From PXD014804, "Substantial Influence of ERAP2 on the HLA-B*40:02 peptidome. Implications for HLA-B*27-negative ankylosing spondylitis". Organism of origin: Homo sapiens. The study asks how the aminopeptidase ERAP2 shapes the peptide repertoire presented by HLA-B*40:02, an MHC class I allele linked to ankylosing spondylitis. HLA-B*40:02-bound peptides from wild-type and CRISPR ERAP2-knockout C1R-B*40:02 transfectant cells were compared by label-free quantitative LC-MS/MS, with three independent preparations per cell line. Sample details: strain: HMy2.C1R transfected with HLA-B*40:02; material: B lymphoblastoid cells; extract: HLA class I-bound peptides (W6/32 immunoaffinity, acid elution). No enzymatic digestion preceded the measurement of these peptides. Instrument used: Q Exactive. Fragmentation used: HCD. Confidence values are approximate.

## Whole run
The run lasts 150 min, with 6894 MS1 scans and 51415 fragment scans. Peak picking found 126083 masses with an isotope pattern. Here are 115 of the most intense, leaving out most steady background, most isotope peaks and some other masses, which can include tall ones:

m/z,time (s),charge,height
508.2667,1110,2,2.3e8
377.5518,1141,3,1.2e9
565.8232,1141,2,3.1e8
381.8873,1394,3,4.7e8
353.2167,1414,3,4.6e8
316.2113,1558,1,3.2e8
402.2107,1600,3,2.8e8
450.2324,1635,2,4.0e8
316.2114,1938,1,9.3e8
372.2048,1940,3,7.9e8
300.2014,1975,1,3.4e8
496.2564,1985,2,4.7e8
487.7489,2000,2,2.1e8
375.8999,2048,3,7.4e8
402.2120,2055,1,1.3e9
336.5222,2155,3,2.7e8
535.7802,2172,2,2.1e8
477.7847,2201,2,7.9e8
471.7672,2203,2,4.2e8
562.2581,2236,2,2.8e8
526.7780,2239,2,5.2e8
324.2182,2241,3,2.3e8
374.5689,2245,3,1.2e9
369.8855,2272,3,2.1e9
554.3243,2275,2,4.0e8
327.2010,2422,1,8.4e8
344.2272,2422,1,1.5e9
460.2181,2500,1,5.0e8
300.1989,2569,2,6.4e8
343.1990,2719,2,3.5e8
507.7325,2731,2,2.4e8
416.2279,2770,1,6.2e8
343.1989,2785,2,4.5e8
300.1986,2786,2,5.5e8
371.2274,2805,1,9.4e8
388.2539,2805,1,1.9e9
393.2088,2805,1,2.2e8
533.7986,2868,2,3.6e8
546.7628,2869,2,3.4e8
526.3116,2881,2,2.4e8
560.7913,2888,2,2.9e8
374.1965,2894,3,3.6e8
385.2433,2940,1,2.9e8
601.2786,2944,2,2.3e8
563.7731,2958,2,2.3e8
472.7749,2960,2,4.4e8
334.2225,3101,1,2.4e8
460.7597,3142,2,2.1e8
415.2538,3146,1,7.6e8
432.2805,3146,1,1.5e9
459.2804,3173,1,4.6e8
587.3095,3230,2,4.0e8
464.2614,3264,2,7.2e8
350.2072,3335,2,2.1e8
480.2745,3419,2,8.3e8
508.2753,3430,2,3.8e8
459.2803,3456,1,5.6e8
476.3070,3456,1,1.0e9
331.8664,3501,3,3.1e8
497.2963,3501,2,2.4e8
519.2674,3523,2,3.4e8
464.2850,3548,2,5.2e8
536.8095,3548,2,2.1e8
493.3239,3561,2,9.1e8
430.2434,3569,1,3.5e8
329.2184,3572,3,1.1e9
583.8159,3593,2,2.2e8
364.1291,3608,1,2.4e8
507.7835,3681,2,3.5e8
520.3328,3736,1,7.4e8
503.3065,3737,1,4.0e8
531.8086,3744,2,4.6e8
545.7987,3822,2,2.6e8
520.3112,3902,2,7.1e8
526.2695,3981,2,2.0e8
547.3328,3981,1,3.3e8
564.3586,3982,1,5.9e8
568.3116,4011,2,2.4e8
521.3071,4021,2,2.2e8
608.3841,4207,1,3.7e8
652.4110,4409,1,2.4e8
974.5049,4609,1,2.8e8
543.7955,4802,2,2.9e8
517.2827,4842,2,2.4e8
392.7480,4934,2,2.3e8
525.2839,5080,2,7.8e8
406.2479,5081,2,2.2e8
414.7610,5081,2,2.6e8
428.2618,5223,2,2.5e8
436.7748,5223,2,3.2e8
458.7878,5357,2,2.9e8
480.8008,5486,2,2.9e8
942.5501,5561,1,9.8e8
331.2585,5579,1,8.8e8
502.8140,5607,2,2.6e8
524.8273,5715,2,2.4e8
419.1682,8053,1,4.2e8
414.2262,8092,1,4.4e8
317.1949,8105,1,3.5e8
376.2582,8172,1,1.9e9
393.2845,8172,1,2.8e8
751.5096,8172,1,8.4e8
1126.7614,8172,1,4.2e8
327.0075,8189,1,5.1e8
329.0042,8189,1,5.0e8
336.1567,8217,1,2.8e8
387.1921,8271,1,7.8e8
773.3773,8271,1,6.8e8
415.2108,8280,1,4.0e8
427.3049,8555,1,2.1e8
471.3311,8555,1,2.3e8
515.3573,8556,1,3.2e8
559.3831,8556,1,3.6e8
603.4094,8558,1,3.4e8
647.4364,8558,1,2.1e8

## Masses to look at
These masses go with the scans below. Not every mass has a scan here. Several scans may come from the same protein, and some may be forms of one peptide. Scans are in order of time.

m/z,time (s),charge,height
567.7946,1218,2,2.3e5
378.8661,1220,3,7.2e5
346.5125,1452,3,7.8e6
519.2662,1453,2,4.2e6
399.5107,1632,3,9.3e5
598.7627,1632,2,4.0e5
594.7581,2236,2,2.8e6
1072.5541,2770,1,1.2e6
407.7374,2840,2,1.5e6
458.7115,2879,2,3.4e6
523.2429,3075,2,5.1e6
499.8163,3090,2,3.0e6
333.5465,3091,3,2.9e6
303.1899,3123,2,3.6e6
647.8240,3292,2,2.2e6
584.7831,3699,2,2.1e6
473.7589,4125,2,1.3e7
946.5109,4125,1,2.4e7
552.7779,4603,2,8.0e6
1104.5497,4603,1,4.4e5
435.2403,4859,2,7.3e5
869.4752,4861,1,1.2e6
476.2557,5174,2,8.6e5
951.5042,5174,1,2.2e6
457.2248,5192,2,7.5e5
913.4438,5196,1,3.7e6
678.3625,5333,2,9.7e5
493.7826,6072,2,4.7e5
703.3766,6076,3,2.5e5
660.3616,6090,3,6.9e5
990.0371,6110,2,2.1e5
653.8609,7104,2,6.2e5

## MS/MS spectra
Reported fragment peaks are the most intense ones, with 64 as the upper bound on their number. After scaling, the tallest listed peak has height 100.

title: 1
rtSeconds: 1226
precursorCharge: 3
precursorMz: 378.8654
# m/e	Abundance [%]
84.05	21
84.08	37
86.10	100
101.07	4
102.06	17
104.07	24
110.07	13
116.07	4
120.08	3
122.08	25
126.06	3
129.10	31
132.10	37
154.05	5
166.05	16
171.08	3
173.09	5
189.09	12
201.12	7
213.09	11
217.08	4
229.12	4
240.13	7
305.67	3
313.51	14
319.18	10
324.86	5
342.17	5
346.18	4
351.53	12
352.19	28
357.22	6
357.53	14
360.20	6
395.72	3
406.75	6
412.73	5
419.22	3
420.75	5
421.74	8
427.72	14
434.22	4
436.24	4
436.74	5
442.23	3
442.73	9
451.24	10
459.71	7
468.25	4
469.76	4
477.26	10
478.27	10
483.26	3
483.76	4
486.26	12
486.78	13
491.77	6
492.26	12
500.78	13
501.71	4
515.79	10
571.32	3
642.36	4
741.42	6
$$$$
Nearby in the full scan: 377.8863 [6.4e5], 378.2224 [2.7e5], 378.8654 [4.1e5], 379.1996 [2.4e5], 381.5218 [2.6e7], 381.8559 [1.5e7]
Assignments: y1 +M[Oxidation] (166.05); b2 +VE (229.12); b3 +K (357.22); b5 +RE (642.36); b6 +V (741.42); b7 2+ +V (420.75); a2 (201.12); p-CH4SO 3+ (357.53); imm(E-H2O) (84.05); imm(K-NH3) (84.08); imm(E) (102.06)
Proposed sequence: VEKREVVEM[Oxidation]
Estimated probability: 90%
From: Dedicator of cytokinesis protein 4 (DOCK4, Q8N1I0)

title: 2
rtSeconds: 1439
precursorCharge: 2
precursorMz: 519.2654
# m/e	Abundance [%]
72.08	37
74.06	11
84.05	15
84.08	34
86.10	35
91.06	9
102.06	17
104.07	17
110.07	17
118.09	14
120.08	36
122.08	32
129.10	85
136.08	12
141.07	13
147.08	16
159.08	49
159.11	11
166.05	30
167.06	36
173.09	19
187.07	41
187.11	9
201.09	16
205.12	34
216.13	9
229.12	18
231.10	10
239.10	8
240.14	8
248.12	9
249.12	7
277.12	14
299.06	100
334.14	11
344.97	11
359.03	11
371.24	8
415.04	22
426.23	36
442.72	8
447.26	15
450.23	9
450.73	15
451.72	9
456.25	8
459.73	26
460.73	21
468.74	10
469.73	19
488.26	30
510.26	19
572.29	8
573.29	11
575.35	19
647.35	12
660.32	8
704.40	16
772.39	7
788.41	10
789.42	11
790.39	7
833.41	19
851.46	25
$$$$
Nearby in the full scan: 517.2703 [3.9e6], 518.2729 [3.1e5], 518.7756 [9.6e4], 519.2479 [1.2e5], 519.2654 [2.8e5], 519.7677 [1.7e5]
Assignments: y1 +V (118.09); y2 +S (205.12); y5 +GGK (447.26); y6 +K (575.35); y7 +E (704.40); y8 +F (851.46); y8 2+ (426.23); b2 +GE (187.07); b3 +F (334.14); b8 (833.41); b9 2+ +S (460.73); y2-H2O (187.11); b9-H2O 2+ (451.72); a2 (159.08); p-H2O 2+ (510.26); internal-KGGK (371.24); imm(V) (72.08); imm(E-H2O) (84.05); imm(K-NH3) (84.08); imm(E) (102.06); imm(F) (120.08)
Proposed sequence: GEFEKGGKSV
Estimated probability: 99%
From: Dedicator of cytokinesis protein 4 (DOCK4, Q8N1I0)

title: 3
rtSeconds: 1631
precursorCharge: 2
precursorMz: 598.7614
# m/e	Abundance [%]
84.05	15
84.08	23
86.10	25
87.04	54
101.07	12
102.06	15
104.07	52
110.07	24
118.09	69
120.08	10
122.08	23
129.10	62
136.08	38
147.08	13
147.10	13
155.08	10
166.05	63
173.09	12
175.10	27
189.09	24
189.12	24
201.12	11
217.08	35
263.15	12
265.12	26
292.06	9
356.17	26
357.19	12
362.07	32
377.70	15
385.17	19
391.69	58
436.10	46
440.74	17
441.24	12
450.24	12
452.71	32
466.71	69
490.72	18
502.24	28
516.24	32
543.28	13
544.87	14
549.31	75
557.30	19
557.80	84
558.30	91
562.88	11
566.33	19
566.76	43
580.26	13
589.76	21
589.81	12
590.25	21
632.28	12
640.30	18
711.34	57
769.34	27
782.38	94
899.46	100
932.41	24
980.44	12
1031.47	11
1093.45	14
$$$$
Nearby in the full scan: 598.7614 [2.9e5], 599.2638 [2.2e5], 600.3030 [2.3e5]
Assignments: y1 +M[Oxidation] (166.05); y2 +V (265.12); y7 (980.44); y7 2+ (490.72); b2 +SE (217.08); b5 +MQR (632.28); b6 +H (769.34); b6 2+ (385.17); b7 +Y (932.41); b7 2+ (466.71); b8 +V (1031.47); b8 2+ (516.24); y2-CH4SO (201.12); a2 (189.09); p-CH4SO 2+ (566.76); p-H2O 2+ (589.76); p-NH3 2+ (590.25); imm(E-H2O) (84.05); imm(Q) (101.07); imm(E) (102.06); imm(H) (110.07); imm(Y) (136.08)
Proposed sequence: SEMQRHYVM[Oxidation]
Estimated probability: 99%
From: TLE family member 5 (TLE5, Q08117)

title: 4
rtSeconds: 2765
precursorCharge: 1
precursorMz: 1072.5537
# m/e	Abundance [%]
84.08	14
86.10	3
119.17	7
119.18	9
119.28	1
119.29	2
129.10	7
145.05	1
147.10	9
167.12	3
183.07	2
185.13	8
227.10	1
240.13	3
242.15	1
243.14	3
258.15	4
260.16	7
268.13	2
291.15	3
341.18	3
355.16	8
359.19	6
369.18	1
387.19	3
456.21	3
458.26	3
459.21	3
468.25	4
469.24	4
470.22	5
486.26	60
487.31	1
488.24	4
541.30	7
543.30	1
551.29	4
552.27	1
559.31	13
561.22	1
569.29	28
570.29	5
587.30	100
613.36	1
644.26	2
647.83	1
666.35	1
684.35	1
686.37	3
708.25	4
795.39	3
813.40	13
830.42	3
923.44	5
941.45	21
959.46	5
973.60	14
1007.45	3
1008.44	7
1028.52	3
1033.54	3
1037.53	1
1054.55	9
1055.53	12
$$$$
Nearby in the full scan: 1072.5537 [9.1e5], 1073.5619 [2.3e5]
Assignments: y2 +QL (260.16); y6 (686.37); b2 +KE (258.15); b3 +E (387.19); b4 +V (486.26); b5 +T (587.30); b6 +P (684.35); b7 +E (813.40); b8 +Q (941.45); y2-H2O (242.15); b4-H2O (468.25); b5-H2O (569.29); b6-H2O (666.35); b7-H2O (795.39); b8-H2O (923.44); a3 (359.19); a4 (458.26); a5 (559.31); p-NH3 (1055.53); internal-PE (227.10); internal-PEQ (355.16); internal-TPEQ (456.21); internal-EEVT (459.21); imm(K-NH3) (84.08); imm(L/I) (86.10)
Proposed sequence: KEEVTPEQL
Estimated probability: 99%
From: Probable U3 small nucleolar RNA-associated protein 11 (UTP11, Q9Y3A2)

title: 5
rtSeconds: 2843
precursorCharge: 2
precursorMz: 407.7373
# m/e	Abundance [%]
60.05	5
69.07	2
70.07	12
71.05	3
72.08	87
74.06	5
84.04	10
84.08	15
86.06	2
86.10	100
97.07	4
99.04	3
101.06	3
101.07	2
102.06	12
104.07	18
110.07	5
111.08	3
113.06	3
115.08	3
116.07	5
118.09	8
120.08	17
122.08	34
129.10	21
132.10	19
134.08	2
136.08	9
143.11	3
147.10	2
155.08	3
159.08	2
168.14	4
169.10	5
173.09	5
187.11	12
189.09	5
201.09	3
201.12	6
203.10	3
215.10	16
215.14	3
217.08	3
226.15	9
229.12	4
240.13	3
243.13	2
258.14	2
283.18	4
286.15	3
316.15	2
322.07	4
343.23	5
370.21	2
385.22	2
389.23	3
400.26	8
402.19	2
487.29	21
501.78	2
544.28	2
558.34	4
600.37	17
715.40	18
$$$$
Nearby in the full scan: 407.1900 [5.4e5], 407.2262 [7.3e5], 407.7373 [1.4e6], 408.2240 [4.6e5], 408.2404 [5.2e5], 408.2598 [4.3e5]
Assignments: y1 +V (118.09); y3 +PK (343.23); y4 +G (400.26); y5 +S (487.29); y6 +I (600.37); y7 +D (715.40); b2 +VD (215.10); a2 (187.11); internal-GP (155.08); internal-IS (201.12); internal-PK (226.15); internal-DI (229.12); internal-ISG-H2O (240.13); internal-ISG (258.14); internal-GPK (283.18); internal-DIS (316.15); internal-SGPK (370.21); imm(S) (60.05); imm(P) (70.07); imm(V) (72.08); imm(K-NH3) (84.08); imm(L/I) (86.10)
Proposed sequence: VDISGPKV
Estimated probability: 98%
From: Neuroblast differentiation-associated protein AHNAK (AHNAK, Q09666)

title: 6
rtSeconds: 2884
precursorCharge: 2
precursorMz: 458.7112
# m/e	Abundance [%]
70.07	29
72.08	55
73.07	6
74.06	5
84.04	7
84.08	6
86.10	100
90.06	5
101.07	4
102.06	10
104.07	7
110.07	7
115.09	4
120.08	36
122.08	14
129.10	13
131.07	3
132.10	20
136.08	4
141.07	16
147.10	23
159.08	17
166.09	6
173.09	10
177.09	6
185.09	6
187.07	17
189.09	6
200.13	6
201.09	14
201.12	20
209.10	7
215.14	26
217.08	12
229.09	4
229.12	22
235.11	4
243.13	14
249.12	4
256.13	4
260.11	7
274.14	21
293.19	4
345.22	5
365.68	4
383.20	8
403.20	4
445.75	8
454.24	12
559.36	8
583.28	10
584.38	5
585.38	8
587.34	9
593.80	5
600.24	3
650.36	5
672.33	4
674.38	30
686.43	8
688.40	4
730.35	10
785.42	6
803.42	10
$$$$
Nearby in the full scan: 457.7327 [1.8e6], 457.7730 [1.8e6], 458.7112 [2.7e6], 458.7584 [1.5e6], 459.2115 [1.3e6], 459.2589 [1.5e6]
Assignments: y1 +I (132.10); y3 +HN (383.20); y4 +A (454.24); y5 +E (583.28); y6 +F (730.35); y6 2+ (365.68); b2 +AD (187.07); y2-NH3 (229.12); a2 (159.08); imm(E-H2O) (84.04); imm(L/I) (86.10); imm(E) (102.06); imm(H) (110.07); imm(F) (120.08)
Proposed sequence: ADFEAHNI
Estimated probability: 99%
From: GMP synthase [glutamine-hydrolyzing] (GMPS, P49915)

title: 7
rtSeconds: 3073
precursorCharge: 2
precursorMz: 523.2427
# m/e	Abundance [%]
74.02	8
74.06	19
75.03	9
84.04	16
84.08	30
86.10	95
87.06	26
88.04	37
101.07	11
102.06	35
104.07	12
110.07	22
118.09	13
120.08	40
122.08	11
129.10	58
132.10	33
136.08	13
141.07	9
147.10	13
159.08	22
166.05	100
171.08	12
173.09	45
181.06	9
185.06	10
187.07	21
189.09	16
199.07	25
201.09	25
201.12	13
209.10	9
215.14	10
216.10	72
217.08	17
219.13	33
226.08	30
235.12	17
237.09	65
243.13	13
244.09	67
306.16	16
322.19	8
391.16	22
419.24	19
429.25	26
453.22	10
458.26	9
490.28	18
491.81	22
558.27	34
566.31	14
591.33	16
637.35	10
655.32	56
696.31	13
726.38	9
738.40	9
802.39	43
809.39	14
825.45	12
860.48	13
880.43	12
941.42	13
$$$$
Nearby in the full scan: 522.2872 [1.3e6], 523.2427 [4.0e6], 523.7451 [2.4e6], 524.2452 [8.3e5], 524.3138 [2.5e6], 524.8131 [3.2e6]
Assignments: y1 +M[Oxidation] (166.05); y2 +A (237.09); y5 +HAI (558.27); y6 +P (655.32); y7 +F (802.39); b2 +NE (244.09); b3 +F (391.16); b6 +PHA (696.31); b7 +I (809.39); b8 +A (880.43); y2-CH4SO (173.09); y6-CH4SO (591.33); b2-H2O (226.08); a1 (87.06); a2 (216.10); internal-HA (209.10); internal-PH (235.12); internal-PHA (306.16); internal-HAI (322.19); internal-PHAI (419.24); internal-FPHA (453.22); internal-PHAIA (490.28); imm(E-H2O) (84.04); imm(L/I) (86.10); imm(E) (102.06); imm(H) (110.07); imm(F) (120.08)
Proposed sequence: NEFPHAIAM[Oxidation]
Estimated probability: 99%
From: Dedicator of cytokinesis protein 4 (DOCK4, Q8N1I0)

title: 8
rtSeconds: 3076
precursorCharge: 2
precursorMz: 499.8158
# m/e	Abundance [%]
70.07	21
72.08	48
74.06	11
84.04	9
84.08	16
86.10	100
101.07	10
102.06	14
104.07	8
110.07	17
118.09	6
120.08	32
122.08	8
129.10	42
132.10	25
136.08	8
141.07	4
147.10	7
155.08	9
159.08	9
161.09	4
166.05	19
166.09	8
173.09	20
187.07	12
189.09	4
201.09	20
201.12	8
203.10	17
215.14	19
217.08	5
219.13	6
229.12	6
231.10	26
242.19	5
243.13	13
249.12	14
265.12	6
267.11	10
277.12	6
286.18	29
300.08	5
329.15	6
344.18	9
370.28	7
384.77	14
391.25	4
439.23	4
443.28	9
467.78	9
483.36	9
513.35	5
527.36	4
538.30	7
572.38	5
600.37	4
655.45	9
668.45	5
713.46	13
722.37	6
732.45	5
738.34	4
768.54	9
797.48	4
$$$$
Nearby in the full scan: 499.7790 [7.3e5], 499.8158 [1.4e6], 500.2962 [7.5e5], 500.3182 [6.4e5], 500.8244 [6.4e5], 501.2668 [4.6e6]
Assignments: y1 +I (132.10); y3 +PG (286.18); y5 +KI (527.36); y6 +K (655.45); y7 +I (768.54); y7 2+ (384.77); b2 +TE (231.10); b3 +I (344.18); b5 +KK (600.37); b6 +I (713.46); a1 (74.06); a2 (203.10); a5 (572.38); internal-IKK (370.28); internal-IKKI (483.36); imm(P) (70.07); imm(E-H2O) (84.04); imm(K-NH3) (84.08); imm(L/I) (86.10); imm(E) (102.06)
Proposed sequence: TEIKKIPGI
Estimated probability: 99%
From: GMP synthase [glutamine-hydrolyzing] (GMPS, P49915)

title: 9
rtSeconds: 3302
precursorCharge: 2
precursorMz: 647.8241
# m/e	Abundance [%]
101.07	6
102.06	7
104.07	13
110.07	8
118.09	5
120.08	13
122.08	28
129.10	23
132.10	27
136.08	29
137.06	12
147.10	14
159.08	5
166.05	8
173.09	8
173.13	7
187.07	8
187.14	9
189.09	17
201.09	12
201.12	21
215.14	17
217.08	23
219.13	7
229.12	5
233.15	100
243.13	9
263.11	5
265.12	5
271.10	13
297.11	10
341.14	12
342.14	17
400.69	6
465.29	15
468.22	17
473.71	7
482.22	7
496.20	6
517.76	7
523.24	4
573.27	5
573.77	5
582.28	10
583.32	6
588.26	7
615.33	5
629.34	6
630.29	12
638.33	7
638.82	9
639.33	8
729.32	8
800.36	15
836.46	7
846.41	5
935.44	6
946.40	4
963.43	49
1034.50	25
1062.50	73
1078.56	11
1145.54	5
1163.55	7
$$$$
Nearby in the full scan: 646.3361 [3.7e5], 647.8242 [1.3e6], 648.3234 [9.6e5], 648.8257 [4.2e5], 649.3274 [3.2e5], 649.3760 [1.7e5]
Assignments: y1 +L (132.10); y2 +T (233.15); y7 (836.46); y9 +NQ (1078.56); b2 +SE (217.08); b6 (729.32); b7 +A (800.36); b7 2+ (400.69); b8 +Y (963.43); b8 2+ (482.22); b9 +V (1062.50); b10 +T (1163.55); b10 2+ (582.28); y2-H2O (215.14); b8-NH3 (946.40); b8-NH3 2+ (473.71); b9-NH3 2+ (523.24); b10-H2O (1145.54); b10-H2O 2+ (573.27); b10-NH3 2+ (573.77); a2 (189.09); a8 (935.44); a9 (1034.50); p-H2O 2+ (638.82); internal-VT-CO (173.13); internal-VT (201.12); imm(Q) (101.07); imm(E) (102.06); imm(Y) (136.08)
Proposed sequence: SENQNRAYVTL
Estimated probability: 99%
From: E3 SUMO-protein ligase ZBED1 (ZBED1, O96006)

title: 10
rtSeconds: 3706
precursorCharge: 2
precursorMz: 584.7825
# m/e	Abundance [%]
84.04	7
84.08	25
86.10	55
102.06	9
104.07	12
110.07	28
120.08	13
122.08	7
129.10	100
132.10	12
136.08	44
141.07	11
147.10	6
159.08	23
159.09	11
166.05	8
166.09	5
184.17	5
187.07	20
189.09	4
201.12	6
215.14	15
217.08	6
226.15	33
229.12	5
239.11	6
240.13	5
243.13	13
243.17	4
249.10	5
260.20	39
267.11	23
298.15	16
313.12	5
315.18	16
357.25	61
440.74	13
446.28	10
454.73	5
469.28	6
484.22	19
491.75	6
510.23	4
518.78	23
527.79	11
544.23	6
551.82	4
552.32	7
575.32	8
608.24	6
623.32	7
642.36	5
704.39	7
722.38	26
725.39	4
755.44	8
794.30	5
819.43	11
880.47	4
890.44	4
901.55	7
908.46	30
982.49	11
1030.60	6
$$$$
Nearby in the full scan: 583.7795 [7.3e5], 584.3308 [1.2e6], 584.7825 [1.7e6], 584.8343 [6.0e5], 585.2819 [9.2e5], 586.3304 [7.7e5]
Assignments: y1 +L (132.10); y2 +K (260.20); y3 +P (357.25); y6 +M[Oxidation]TV (704.39); y7 +D (819.43); y8 +Y (982.49); y8 2+ (491.75); b2 +GE (187.07); y2-NH3 (243.17); b7-H2O (794.30); b9-H2O 2+ (510.23); a2 (159.08); imm(E-H2O) (84.04); imm(K-NH3) (84.08); imm(L/I) (86.10); imm(E) (102.06); imm(Y) (136.08)
Proposed sequence: GEYDM[Oxidation]TVPKL
Estimated probability: 99%
From: Neuroblast differentiation-associated protein AHNAK (AHNAK, Q09666)
Probable second peptide in the scan: HEKDLVWKL, 2+, precursor 584.33. Ions: b2 (267.11); y3 (446.28); b5 (623.32); b6 (722.38); y7 (901.55); b7 (908.46); y8 (1030.60)

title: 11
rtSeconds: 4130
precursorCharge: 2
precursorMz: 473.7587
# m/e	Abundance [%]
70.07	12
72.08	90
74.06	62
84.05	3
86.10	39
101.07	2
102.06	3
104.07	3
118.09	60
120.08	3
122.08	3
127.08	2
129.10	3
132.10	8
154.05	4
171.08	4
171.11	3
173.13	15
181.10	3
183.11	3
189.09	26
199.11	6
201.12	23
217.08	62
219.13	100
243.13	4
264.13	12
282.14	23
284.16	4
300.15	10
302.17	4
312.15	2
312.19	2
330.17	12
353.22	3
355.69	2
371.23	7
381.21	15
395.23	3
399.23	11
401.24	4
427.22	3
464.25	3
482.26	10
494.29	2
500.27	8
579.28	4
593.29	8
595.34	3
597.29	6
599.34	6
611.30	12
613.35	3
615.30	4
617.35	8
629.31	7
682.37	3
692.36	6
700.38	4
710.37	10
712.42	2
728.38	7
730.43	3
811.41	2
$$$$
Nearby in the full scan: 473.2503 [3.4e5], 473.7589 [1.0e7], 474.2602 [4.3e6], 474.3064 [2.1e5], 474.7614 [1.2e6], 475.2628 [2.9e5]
Assignments: y1 +V (118.09); y2 +T (219.13); y6 (617.35); y7 +L (730.43); b2 +SE (217.08); b3 +L (330.17); b4 +P (427.22); b6 +TT (629.31); b7 +V (728.38); y2-H2O (201.12); y4-H2O (401.24); y6-H2O (599.34); y7-H2O (712.42); b3-H2O (312.15); b6-H2O (611.30); b7-H2O (710.37); b8-H2O (811.41); a2 (189.09); a3 (302.17); a4 (399.23); a7 (700.38); internal-PT-CO (171.11); internal-PT-H2O (181.10); internal-PT (199.11); internal-EL (243.13); internal-PTT-H2O (282.14); internal-PTT (300.15); internal-LPT (312.19); internal-PTTVT (500.27); imm(P) (70.07); imm(V) (72.08); imm(T) (74.06); imm(E-H2O) (84.05); imm(L/I) (86.10); imm(E) (102.06)
Proposed sequence: SELPTTVTV
Estimated probability: 99%
From: Nuclear respiratory factor 1 (NRF1, Q16656)

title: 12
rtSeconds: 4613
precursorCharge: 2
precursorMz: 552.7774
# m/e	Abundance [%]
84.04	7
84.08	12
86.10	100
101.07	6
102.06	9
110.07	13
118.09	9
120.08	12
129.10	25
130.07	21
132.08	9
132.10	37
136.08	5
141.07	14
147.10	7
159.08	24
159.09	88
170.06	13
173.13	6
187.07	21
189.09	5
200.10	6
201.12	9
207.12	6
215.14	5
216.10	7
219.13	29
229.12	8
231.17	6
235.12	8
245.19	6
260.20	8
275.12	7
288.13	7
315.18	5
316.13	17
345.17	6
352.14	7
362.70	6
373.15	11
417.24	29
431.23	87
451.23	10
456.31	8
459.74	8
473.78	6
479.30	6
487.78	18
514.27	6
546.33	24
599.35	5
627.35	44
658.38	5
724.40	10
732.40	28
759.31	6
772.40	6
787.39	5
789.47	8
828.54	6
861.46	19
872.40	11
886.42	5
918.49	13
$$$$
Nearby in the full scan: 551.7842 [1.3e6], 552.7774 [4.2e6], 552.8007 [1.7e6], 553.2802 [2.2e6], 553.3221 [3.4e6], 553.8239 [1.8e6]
Assignments: y1 +L (132.10); y2 +S (219.13); y5 +KAQ (546.33); y6 +W (732.40); y7 +W (918.49); y7 2+ (459.74); b2 +GE (187.07); b3 +W (373.15); b7 (886.42); y2-H2O (201.12); y7-NH3 2+ (451.23); a2 (159.08); internal-AQ (200.10); internal-EW-CO (288.13); internal-WK (315.18); internal-EW (316.13); imm(E-H2O) (84.04); imm(K-NH3) (84.08); imm(L/I) (86.10); imm(Q) (101.07); imm(E) (102.06); imm(W) (159.09)
Proposed sequence: GEWWKAQSL
Estimated probability: 99%
From: Tyrosine-protein kinase Lck (LCK, P06239)

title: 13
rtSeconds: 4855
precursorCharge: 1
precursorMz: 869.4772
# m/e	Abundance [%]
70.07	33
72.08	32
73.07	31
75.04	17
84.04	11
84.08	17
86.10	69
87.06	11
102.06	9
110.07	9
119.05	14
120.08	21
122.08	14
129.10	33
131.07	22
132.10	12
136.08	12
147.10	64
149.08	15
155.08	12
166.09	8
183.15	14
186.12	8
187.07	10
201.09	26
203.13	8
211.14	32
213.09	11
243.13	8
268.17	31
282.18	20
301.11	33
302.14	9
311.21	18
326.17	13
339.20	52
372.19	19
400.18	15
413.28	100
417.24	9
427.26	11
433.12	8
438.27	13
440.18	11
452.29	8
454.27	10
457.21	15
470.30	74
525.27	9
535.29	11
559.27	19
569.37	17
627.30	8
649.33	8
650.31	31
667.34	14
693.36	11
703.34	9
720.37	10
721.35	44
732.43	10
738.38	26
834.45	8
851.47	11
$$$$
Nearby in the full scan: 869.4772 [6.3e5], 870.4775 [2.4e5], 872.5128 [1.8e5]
Assignments: y1 +L (132.10); y4 +PLA (413.28); y5 +G (470.30); y6 +V (569.37); b2 +GE (187.07); b3 +N (301.11); b4 +V (400.18); b5 +G (457.21); b7 +PL (667.34); b8 +A (738.38); b5-NH3 (440.18); b7-H2O (649.33); b7-NH3 (650.31); b8-H2O (720.37); b8-NH3 (721.35); a4 (372.19); internal-GP (155.08); internal-PL-CO (183.15); internal-PL (211.14); internal-GPL (268.17); internal-PLA (282.18); internal-GPLA (339.20); imm(P) (70.07); imm(V) (72.08); imm(E-H2O) (84.04); imm(L/I) (86.10); imm(N) (87.06); imm(E) (102.06)
Proposed sequence: GENVGPLAL
Estimated probability: 99%
From: Protein zwilch homolog (ZWILCH, Q9H900)

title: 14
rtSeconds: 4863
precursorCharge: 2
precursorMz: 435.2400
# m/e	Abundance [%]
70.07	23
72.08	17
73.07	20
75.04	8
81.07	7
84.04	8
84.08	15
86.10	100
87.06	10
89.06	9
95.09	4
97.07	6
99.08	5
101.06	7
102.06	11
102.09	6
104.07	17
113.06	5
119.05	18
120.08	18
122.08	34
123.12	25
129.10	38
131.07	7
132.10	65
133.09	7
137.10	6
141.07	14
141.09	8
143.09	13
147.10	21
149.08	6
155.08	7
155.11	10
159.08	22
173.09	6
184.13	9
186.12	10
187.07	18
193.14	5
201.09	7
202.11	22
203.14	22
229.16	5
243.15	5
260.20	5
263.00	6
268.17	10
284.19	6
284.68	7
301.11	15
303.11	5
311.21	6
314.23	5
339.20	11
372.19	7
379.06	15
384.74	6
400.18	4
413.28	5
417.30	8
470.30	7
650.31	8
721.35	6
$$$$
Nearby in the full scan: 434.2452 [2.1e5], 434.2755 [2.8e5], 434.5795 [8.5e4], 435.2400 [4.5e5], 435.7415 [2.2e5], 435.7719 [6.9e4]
Same neutral mass as scan 13, at another charge and at about the same time. Recurring here: that scan's b2, b3, b4, y1, y4 and y5.
Assignments: y1 +L (132.10); y2 +A (203.14); y4 +PL (413.28); y5 +G (470.30); b2 +GE (187.07); b3 +N (301.11); b4 +V (400.18); b7-NH3 (650.31); b8-NH3 (721.35); a2 (159.08); a4 (372.19); internal-GPL (268.17); internal-GPLA (339.20); imm(P) (70.07); imm(V) (72.08); imm(E-H2O) (84.04); imm(L/I) (86.10); imm(N) (87.06); imm(E) (102.06)
Proposed sequence: GENVGPLAL
Estimated probability: 99%
From: Protein zwilch homolog (ZWILCH, Q9H900)

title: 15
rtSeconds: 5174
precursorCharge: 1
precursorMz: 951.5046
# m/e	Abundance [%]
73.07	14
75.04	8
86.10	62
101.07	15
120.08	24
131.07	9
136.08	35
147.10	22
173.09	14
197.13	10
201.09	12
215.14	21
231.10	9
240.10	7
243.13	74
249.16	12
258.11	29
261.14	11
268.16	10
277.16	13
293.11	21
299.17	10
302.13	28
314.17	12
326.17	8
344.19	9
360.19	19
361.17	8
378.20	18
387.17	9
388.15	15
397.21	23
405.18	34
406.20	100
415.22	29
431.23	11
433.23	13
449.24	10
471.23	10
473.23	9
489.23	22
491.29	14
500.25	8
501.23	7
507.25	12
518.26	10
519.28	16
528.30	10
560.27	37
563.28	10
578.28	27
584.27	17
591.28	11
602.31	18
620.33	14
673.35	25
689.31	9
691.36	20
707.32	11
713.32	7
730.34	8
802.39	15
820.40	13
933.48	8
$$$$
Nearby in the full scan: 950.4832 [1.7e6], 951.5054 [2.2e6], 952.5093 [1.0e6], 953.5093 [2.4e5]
Assignments: y2 +EI (261.14); y4 +TA (433.23); b2 +LE (243.13); b3 +Y (406.20); b4 +L (519.28); b5 +T (620.33); b6 +A (691.36); b7 +E (820.40); y3-H2O (314.17); y4-H2O (415.22); y5-H2O (528.30); b5-H2O (602.31); b6-H2O (673.35); b7-H2O (802.39); a2 (215.14); a3 (378.20); p-H2O (933.48); internal-TA (173.09); internal-AE (201.09); internal-YL-CO (249.16); internal-YL (277.16); internal-EY (293.11); internal-TAE (302.13); internal-EYLT (507.25); imm(L/I) (86.10); imm(Y) (136.08)
Proposed sequence: LEYLTAEI
Estimated probability: 99%
From: Histone H2A type 2-A (H2AC18, Q6FI13) (or a close relative)

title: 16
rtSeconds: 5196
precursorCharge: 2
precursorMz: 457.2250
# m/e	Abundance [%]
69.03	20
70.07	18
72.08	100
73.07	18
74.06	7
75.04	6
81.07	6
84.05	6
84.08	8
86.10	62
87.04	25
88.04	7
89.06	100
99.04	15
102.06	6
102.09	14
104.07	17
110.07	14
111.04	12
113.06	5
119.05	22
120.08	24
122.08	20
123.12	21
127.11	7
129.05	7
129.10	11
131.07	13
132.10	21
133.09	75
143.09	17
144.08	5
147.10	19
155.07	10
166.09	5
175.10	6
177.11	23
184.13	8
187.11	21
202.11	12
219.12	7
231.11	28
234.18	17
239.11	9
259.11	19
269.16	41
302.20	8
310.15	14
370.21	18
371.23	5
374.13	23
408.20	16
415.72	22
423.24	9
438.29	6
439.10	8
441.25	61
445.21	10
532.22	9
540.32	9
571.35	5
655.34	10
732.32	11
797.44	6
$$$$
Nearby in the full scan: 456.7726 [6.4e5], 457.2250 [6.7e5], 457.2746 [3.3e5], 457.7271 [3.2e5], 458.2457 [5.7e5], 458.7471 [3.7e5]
Assignments: y1 +L (132.10); y2 +H (269.16); y3 +T (370.21); y4 +A (441.25); y5 +V (540.32); y6 +D (655.34); b2 +[Gln->pyro-Glu]-QF (259.11); b3 +D (374.13); y4-H2O (423.24); a1 (84.05); a2 (231.11); internal-ATH (310.15); imm(V) (72.08); imm(T) (74.06); imm(L/I) (86.10); imm(D) (88.04); imm(H) (110.07); imm(F) (120.08)
Proposed sequence: [Gln->pyro-Glu]-QFDVATHL
Estimated probability: 99%
From: Probable U3 small nucleolar RNA-associated protein 11 (UTP11, Q9Y3A2)

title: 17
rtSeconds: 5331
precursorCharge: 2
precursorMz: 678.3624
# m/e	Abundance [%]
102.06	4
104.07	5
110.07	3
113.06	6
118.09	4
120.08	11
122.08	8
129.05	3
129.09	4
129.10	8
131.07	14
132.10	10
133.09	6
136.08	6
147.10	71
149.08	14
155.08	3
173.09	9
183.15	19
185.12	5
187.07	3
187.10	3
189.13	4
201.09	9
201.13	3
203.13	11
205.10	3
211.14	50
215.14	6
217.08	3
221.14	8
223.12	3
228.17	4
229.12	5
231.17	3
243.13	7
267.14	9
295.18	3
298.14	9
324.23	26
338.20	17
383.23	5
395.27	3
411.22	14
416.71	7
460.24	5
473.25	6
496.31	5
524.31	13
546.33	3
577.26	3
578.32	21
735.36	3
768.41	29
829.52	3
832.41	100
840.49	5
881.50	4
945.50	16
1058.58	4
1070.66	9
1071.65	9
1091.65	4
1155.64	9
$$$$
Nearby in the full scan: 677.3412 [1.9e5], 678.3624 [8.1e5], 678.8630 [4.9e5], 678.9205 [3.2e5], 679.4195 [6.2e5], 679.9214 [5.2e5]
Assignments: y1 +L (132.10); y5 (735.36); y6 +P (832.41); y6 2+ (416.71); y7 +L (945.50); y7 2+ (473.25); y8 +L (1058.58); y9 +P (1155.64); y9 2+ (578.32); b2 +AE (201.09); b3 +P (298.14); b4 +L (411.22); b5 +L (524.31); y2-CH4SO (215.14); y6-CH4SO (768.41); y7-CH4SO (881.50); y9-CH4SO 2+ (546.33); a2 (173.09); a4 (383.23); a5 (496.31); internal-PLL (324.23); imm(E) (102.06)
Proposed sequence: AEPLLPWNRM[Oxidation]L
Estimated probability: 98%
From: 5'-3' exoribonuclease 2 (XRN2, Q9H0D6)

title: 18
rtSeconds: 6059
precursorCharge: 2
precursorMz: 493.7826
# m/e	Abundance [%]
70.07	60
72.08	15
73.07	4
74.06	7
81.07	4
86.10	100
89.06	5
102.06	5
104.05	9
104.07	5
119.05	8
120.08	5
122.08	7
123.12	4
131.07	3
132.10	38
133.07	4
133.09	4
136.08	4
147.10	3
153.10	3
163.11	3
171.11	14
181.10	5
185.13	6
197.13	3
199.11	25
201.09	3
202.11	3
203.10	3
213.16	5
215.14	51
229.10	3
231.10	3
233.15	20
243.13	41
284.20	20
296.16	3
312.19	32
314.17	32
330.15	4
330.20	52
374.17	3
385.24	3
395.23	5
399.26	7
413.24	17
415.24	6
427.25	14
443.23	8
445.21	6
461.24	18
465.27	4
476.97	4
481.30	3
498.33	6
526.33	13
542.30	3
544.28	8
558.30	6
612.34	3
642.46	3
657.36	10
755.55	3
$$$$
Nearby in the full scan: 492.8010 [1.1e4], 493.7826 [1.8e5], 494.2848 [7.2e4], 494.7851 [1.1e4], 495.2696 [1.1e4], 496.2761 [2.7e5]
Assignments: y1 +L (132.10); y2 +T (233.15); y3 +P (330.20); y4 +M (461.24); b2 +LE (243.13); b3 +A (314.17); b4 +L (427.25); b5 +V (526.33); b6 +M (657.36); y3-H2O (312.19); y4-H2O (443.23); y5-H2O (542.30); b3-H2O (296.16); a2 (215.14); a4 (399.26); a5 (498.33); internal-PT-CO (171.11); internal-PT-H2O (181.10); internal-AL (185.13); internal-PT (199.11); internal-EA (201.09); internal-LV (213.16); internal-MP (229.10); internal-ALV (284.20); internal-MPT (330.15); internal-EALV (413.24); internal-ALVM (415.24); imm(P) (70.07); imm(V) (72.08); imm(T) (74.06); imm(L/I) (86.10); imm(E) (102.06); imm(M) (104.05)
Proposed sequence: LEALVMPTL
Estimated probability: 99%
From: Serine/threonine-protein phosphatase 2A 65 kDa regulatory subunit A alpha isoform (PPP2R1A, P30153)

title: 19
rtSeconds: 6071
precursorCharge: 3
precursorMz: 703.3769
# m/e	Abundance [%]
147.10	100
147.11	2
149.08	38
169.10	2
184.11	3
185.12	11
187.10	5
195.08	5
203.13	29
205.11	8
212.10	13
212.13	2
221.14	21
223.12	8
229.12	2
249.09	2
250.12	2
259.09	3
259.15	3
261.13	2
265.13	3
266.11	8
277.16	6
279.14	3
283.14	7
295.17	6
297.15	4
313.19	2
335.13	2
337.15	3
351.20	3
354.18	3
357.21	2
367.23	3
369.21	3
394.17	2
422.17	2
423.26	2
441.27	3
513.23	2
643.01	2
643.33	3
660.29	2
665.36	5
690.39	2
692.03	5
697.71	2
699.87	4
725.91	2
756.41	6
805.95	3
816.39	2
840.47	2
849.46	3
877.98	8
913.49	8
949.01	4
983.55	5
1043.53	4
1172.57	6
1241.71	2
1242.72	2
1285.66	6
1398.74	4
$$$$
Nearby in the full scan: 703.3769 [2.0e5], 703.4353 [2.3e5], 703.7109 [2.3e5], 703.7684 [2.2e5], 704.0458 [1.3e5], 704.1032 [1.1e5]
Assignments: y4 (513.23); y5 +F (660.29); y6 +R (816.39); y8 +NL (1043.53); y9 +E (1172.57); y10 +L (1285.66); y10 2+ (643.33); y11 +L (1398.74); y11 2+ (699.87); y12 2+ +I (756.41); y13 2+ +V (805.95); y14 2+ +S (849.46); y15 2+ +G (877.98); y16 2+ +A (913.49); y17 2+ +A (949.01); y18 3+ +P (665.36); b2 +NP (212.10); b3 +A (283.14); b4 +A (354.18); y2-H2O (259.09); y14-H2O 2+ (840.47); b2-NH3 (195.08); b3-H2O (265.13); b3-NH3 (266.11); b4-NH3 (337.15); b5-NH3 (394.17); a2 (184.11); p-NH3 3+ (697.71); internal-PAAG (297.15); internal-GSVI (357.21)
Proposed sequence: NPAAGSVILLENLRFHVEE
Estimated probability: 99%
From: Phosphoglycerate kinase 1 (PGK1, P00558)

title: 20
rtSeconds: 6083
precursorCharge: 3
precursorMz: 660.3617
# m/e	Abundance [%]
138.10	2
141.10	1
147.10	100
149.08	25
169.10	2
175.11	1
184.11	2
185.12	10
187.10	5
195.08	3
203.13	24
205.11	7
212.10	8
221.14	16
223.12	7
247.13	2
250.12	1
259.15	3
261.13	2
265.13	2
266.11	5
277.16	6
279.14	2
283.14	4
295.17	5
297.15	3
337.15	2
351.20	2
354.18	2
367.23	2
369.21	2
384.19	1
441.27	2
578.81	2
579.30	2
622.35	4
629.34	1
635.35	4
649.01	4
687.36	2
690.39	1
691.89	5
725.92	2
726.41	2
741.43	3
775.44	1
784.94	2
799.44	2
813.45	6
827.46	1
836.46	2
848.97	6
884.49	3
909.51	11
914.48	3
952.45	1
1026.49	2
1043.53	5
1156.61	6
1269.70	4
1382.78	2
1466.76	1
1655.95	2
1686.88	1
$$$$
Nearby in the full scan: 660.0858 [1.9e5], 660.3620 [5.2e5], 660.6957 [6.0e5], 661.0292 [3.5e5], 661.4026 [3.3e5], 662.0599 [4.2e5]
Against scan 19, the neutral mass is about 129.05 Da lighter. The peaks in common include that scan's b2, b3 and b4. Moved by the same mass: scan 19's y4 to 384.19 (y3 here), y6 to 687.36 (y5 here), y8 to 914.48 (y7 here), y9 to 1043.53 (y8 here), y10 to 1156.61 (y9 here).
Assignments: y2 +VE (247.13); y3 +H (384.19); y5 +RF (687.36); y7 +NL (914.48); y8 +E (1043.53); y9 +L (1156.61); y9 2+ (578.81); y10 +L (1269.70); y10 2+ (635.35); y11 +I (1382.78); y11 2+ (691.89); y12 2+ +V (741.43); y13 2+ +S (784.94); y14 2+ +G (813.45); y15 2+ +A (848.97); y16 2+ +A (884.49); y17 3+ +P (622.35); b2 +NP (212.10); b3 +A (283.14); b4 +A (354.18); y8-NH3 (1026.49); b2-NH3 (195.08); b3-H2O (265.13); b3-NH3 (266.11); b4-NH3 (337.15); a2 (184.11); internal-PAAG (297.15)
Proposed sequence: NPAAGSVILLENLRFHVE
Estimated probability: 99%
From: Phosphoglycerate kinase 1 (PGK1, P00558)

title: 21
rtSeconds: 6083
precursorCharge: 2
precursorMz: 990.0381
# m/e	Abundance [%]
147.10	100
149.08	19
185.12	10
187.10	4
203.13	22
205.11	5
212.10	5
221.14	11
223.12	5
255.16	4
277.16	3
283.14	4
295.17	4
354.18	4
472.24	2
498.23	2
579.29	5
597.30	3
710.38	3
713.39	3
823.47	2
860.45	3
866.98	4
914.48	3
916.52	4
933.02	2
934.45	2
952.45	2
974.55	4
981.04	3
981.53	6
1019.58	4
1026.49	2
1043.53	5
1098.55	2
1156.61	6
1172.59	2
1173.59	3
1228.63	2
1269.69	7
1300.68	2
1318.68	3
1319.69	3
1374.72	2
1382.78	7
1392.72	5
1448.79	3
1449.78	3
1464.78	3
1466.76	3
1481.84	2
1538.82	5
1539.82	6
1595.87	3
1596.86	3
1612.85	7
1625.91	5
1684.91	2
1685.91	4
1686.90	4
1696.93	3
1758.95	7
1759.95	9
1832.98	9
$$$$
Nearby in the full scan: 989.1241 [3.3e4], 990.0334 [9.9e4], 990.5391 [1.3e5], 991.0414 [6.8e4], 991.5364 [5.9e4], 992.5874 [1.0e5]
The same neutral mass as scan 20, in a different charge state and at about the same time. Shared peaks include scan 20's b2, b3, b4, y7, y8, y9, y10 and y11.
Assignments: y7 (914.48); y8 +E (1043.53); y9 +L (1156.61); y10 +L (1269.69); y11 +I (1382.78); y12 +V (1481.84); y14 +GS (1625.91); y15 +A (1696.93); y17 2+ +PA (933.02); b2 +NP (212.10); b3 +A (283.14); b4 +A (354.18); b6 +GS (498.23); b7 +V (597.30); b8 +I (710.38); b9 +L (823.47); b16 2+ (866.98); b17 2+ +V (916.52); y8-NH3 (1026.49); b7-H2O (579.29); p-H2O 2+ (981.04); p-NH3 2+ (981.53)
Proposed sequence: NPAAGSVILLENLRFHVE
Estimated probability: 99%
From: Phosphoglycerate kinase 1 (PGK1, P00558)

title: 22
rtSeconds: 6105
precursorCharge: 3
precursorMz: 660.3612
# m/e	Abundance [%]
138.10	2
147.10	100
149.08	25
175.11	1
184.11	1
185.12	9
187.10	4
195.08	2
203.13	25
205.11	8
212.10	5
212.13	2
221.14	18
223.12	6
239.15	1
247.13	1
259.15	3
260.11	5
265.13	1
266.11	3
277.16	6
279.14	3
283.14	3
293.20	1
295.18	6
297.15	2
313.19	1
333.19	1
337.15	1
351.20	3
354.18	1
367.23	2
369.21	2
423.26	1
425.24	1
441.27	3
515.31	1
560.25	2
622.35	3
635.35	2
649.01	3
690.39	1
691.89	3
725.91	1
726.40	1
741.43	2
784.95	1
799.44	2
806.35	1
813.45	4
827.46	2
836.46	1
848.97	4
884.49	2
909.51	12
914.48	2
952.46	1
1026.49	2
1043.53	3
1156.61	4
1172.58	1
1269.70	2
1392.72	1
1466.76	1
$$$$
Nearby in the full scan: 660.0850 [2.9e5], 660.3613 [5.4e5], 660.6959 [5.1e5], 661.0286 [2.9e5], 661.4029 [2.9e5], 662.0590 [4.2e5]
The same neutral mass as scan 21, at another charge and at about the same time. Shared peaks include that scan's b2, b3, b4, y7, y8, y9 and y10.
Assignments: y2 +VE (247.13); y7 (914.48); y8 +E (1043.53); y9 +L (1156.61); y10 +L (1269.70); y10 2+ (635.35); y11 2+ +I (691.89); y12 2+ +V (741.43); y13 2+ +S (784.95); y14 2+ +G (813.45); y15 2+ +A (848.97); y16 2+ +A (884.49); y17 3+ +P (622.35); b2 +NP (212.10); b3 +A (283.14); b4 +A (354.18); y8-NH3 (1026.49); b2-NH3 (195.08); b3-H2O (265.13); b3-NH3 (266.11); b4-NH3 (337.15); a2 (184.11)
Proposed sequence: NPAAGSVILLENLRFHVE
Estimated probability: 99%
From: Phosphoglycerate kinase 1 (PGK1, P00558)

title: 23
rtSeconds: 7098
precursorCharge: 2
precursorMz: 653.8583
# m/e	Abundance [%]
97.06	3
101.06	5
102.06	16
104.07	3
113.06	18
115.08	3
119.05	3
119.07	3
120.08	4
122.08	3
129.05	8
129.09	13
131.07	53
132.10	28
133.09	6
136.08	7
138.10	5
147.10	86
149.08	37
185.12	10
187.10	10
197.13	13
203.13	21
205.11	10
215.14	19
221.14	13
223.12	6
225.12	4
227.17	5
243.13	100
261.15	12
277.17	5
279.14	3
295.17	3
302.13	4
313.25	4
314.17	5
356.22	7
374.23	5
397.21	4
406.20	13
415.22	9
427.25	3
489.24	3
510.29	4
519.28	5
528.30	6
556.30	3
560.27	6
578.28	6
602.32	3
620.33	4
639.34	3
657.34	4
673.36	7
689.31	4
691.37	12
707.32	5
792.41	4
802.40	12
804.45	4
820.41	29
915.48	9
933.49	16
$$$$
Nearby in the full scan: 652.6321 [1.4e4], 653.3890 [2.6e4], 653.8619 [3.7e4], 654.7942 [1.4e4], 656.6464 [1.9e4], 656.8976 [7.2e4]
Compared with scan 15, the neutral mass is about 355.20 Da heavier. Shared peaks include that scan's b2, b3, b4, b5, b6, b7 and y2.
Assignments: y1 +L (132.10); y2 +E (261.15); y3 +L (374.23); b2 +LE (243.13); b3 +Y (406.20); b4 +L (519.28); b5 +T (620.33); b6 +A (691.37); b7 +E (820.41); b8 +I (933.49); y3-H2O (356.22); b2-H2O (225.12); b5-H2O (602.32); b6-H2O (673.36); b7-H2O (802.40); b8-H2O (915.48); a2 (215.14); a7 (792.41); internal-TAE (302.13); internal-AEI (314.17); internal-LTAE (415.22); internal-AEIL (427.25); imm(E) (102.06); imm(Y) (136.08)
Proposed sequence: LEYLTAEILEL
Estimated probability: 99%
From: Histone H2A type 2-A (H2AC18, Q6FI13) (or a close relative)

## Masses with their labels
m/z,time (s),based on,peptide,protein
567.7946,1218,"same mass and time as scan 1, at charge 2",VEKREVVEM[Oxidation],DOCK4
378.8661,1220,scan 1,VEKREVVEM[Oxidation],DOCK4
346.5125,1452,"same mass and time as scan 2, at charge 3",GEFEKGGKSV,DOCK4
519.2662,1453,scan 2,GEFEKGGKSV,DOCK4
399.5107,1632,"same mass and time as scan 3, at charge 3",SEMQRHYVM[Oxidation],TLE5
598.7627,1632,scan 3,SEMQRHYVM[Oxidation],TLE5
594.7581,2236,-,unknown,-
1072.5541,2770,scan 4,KEEVTPEQL,UTP11
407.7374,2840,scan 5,VDISGPKV,AHNAK
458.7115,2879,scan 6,ADFEAHNI,GMPS
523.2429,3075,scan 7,NEFPHAIAM[Oxidation],DOCK4
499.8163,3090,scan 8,TEIKKIPGI,GMPS
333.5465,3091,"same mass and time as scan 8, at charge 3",TEIKKIPGI,GMPS
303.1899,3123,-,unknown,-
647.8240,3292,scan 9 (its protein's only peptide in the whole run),SENQNRAYVTL,ZBED1 (rests on one peptide)
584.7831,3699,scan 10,GEYDM[Oxidation]TVPKL,AHNAK
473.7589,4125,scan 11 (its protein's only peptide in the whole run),SELPTTVTV,NRF1 (rests on one peptide)
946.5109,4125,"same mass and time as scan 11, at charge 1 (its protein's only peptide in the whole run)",SELPTTVTV,NRF1 (rests on one peptide)
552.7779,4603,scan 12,GEWWKAQSL,LCK
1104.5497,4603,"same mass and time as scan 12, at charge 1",GEWWKAQSL,LCK
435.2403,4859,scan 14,GENVGPLAL,ZWILCH
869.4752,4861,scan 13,GENVGPLAL,ZWILCH
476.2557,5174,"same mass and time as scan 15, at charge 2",LEYLTAEI,H2AC18 (or a close relative)
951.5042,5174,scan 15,LEYLTAEI,H2AC18 (or a close relative)
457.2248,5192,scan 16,[Gln->pyro-Glu]-QFDVATHL,UTP11
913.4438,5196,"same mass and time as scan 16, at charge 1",[Gln->pyro-Glu]-QFDVATHL,UTP11
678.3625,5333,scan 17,AEPLLPWNRM[Oxidation]L,XRN2
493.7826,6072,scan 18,LEALVMPTL,PPP2R1A
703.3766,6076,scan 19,NPAAGSVILLENLRFHVEE,PGK1
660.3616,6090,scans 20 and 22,NPAAGSVILLENLRFHVE,PGK1
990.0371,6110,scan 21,NPAAGSVILLENLRFHVE,PGK1
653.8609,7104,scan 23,LEYLTAEILEL,H2AC18 (or a close relative)

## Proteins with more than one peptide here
- Scans 1, 2 and 7: 3 peptides of Dedicator of cytokinesis protein 4 (DOCK4, Q8N1I0). These scans cover residues 411-420, 1354-1362 and 1458-1466 of its 1966 residues.
- Scans 4 and 16: 2 peptides of Probable U3 small nucleolar RNA-associated protein 11 (UTP11, Q9Y3A2). These scans cover residues 86-94 and 148-155 of its 253 residues.
- Scans 5 and 10: 2 peptides of Neuroblast differentiation-associated protein AHNAK (AHNAK, Q09666). These scans cover residues 906-913 and 962-971 of its 5890 residues.
- Scans 6 and 8: 2 peptides of GMP synthase [glutamine-hydrolyzing] (GMPS, P49915). These scans cover residues 591-598 and 667-675 of its 693 residues.
- Scans 15 and 23: 2 peptides of Histone H2A type 2-A (H2AC18, Q6FI13). These scans cover residues 56-66 of its 130 residues. Each could also come from a close relative.
- Scans 19, 20, 21 and 22: 2 peptides of Phosphoglycerate kinase 1 (PGK1, P00558). These scans cover residues 110-128 of its 417 residues.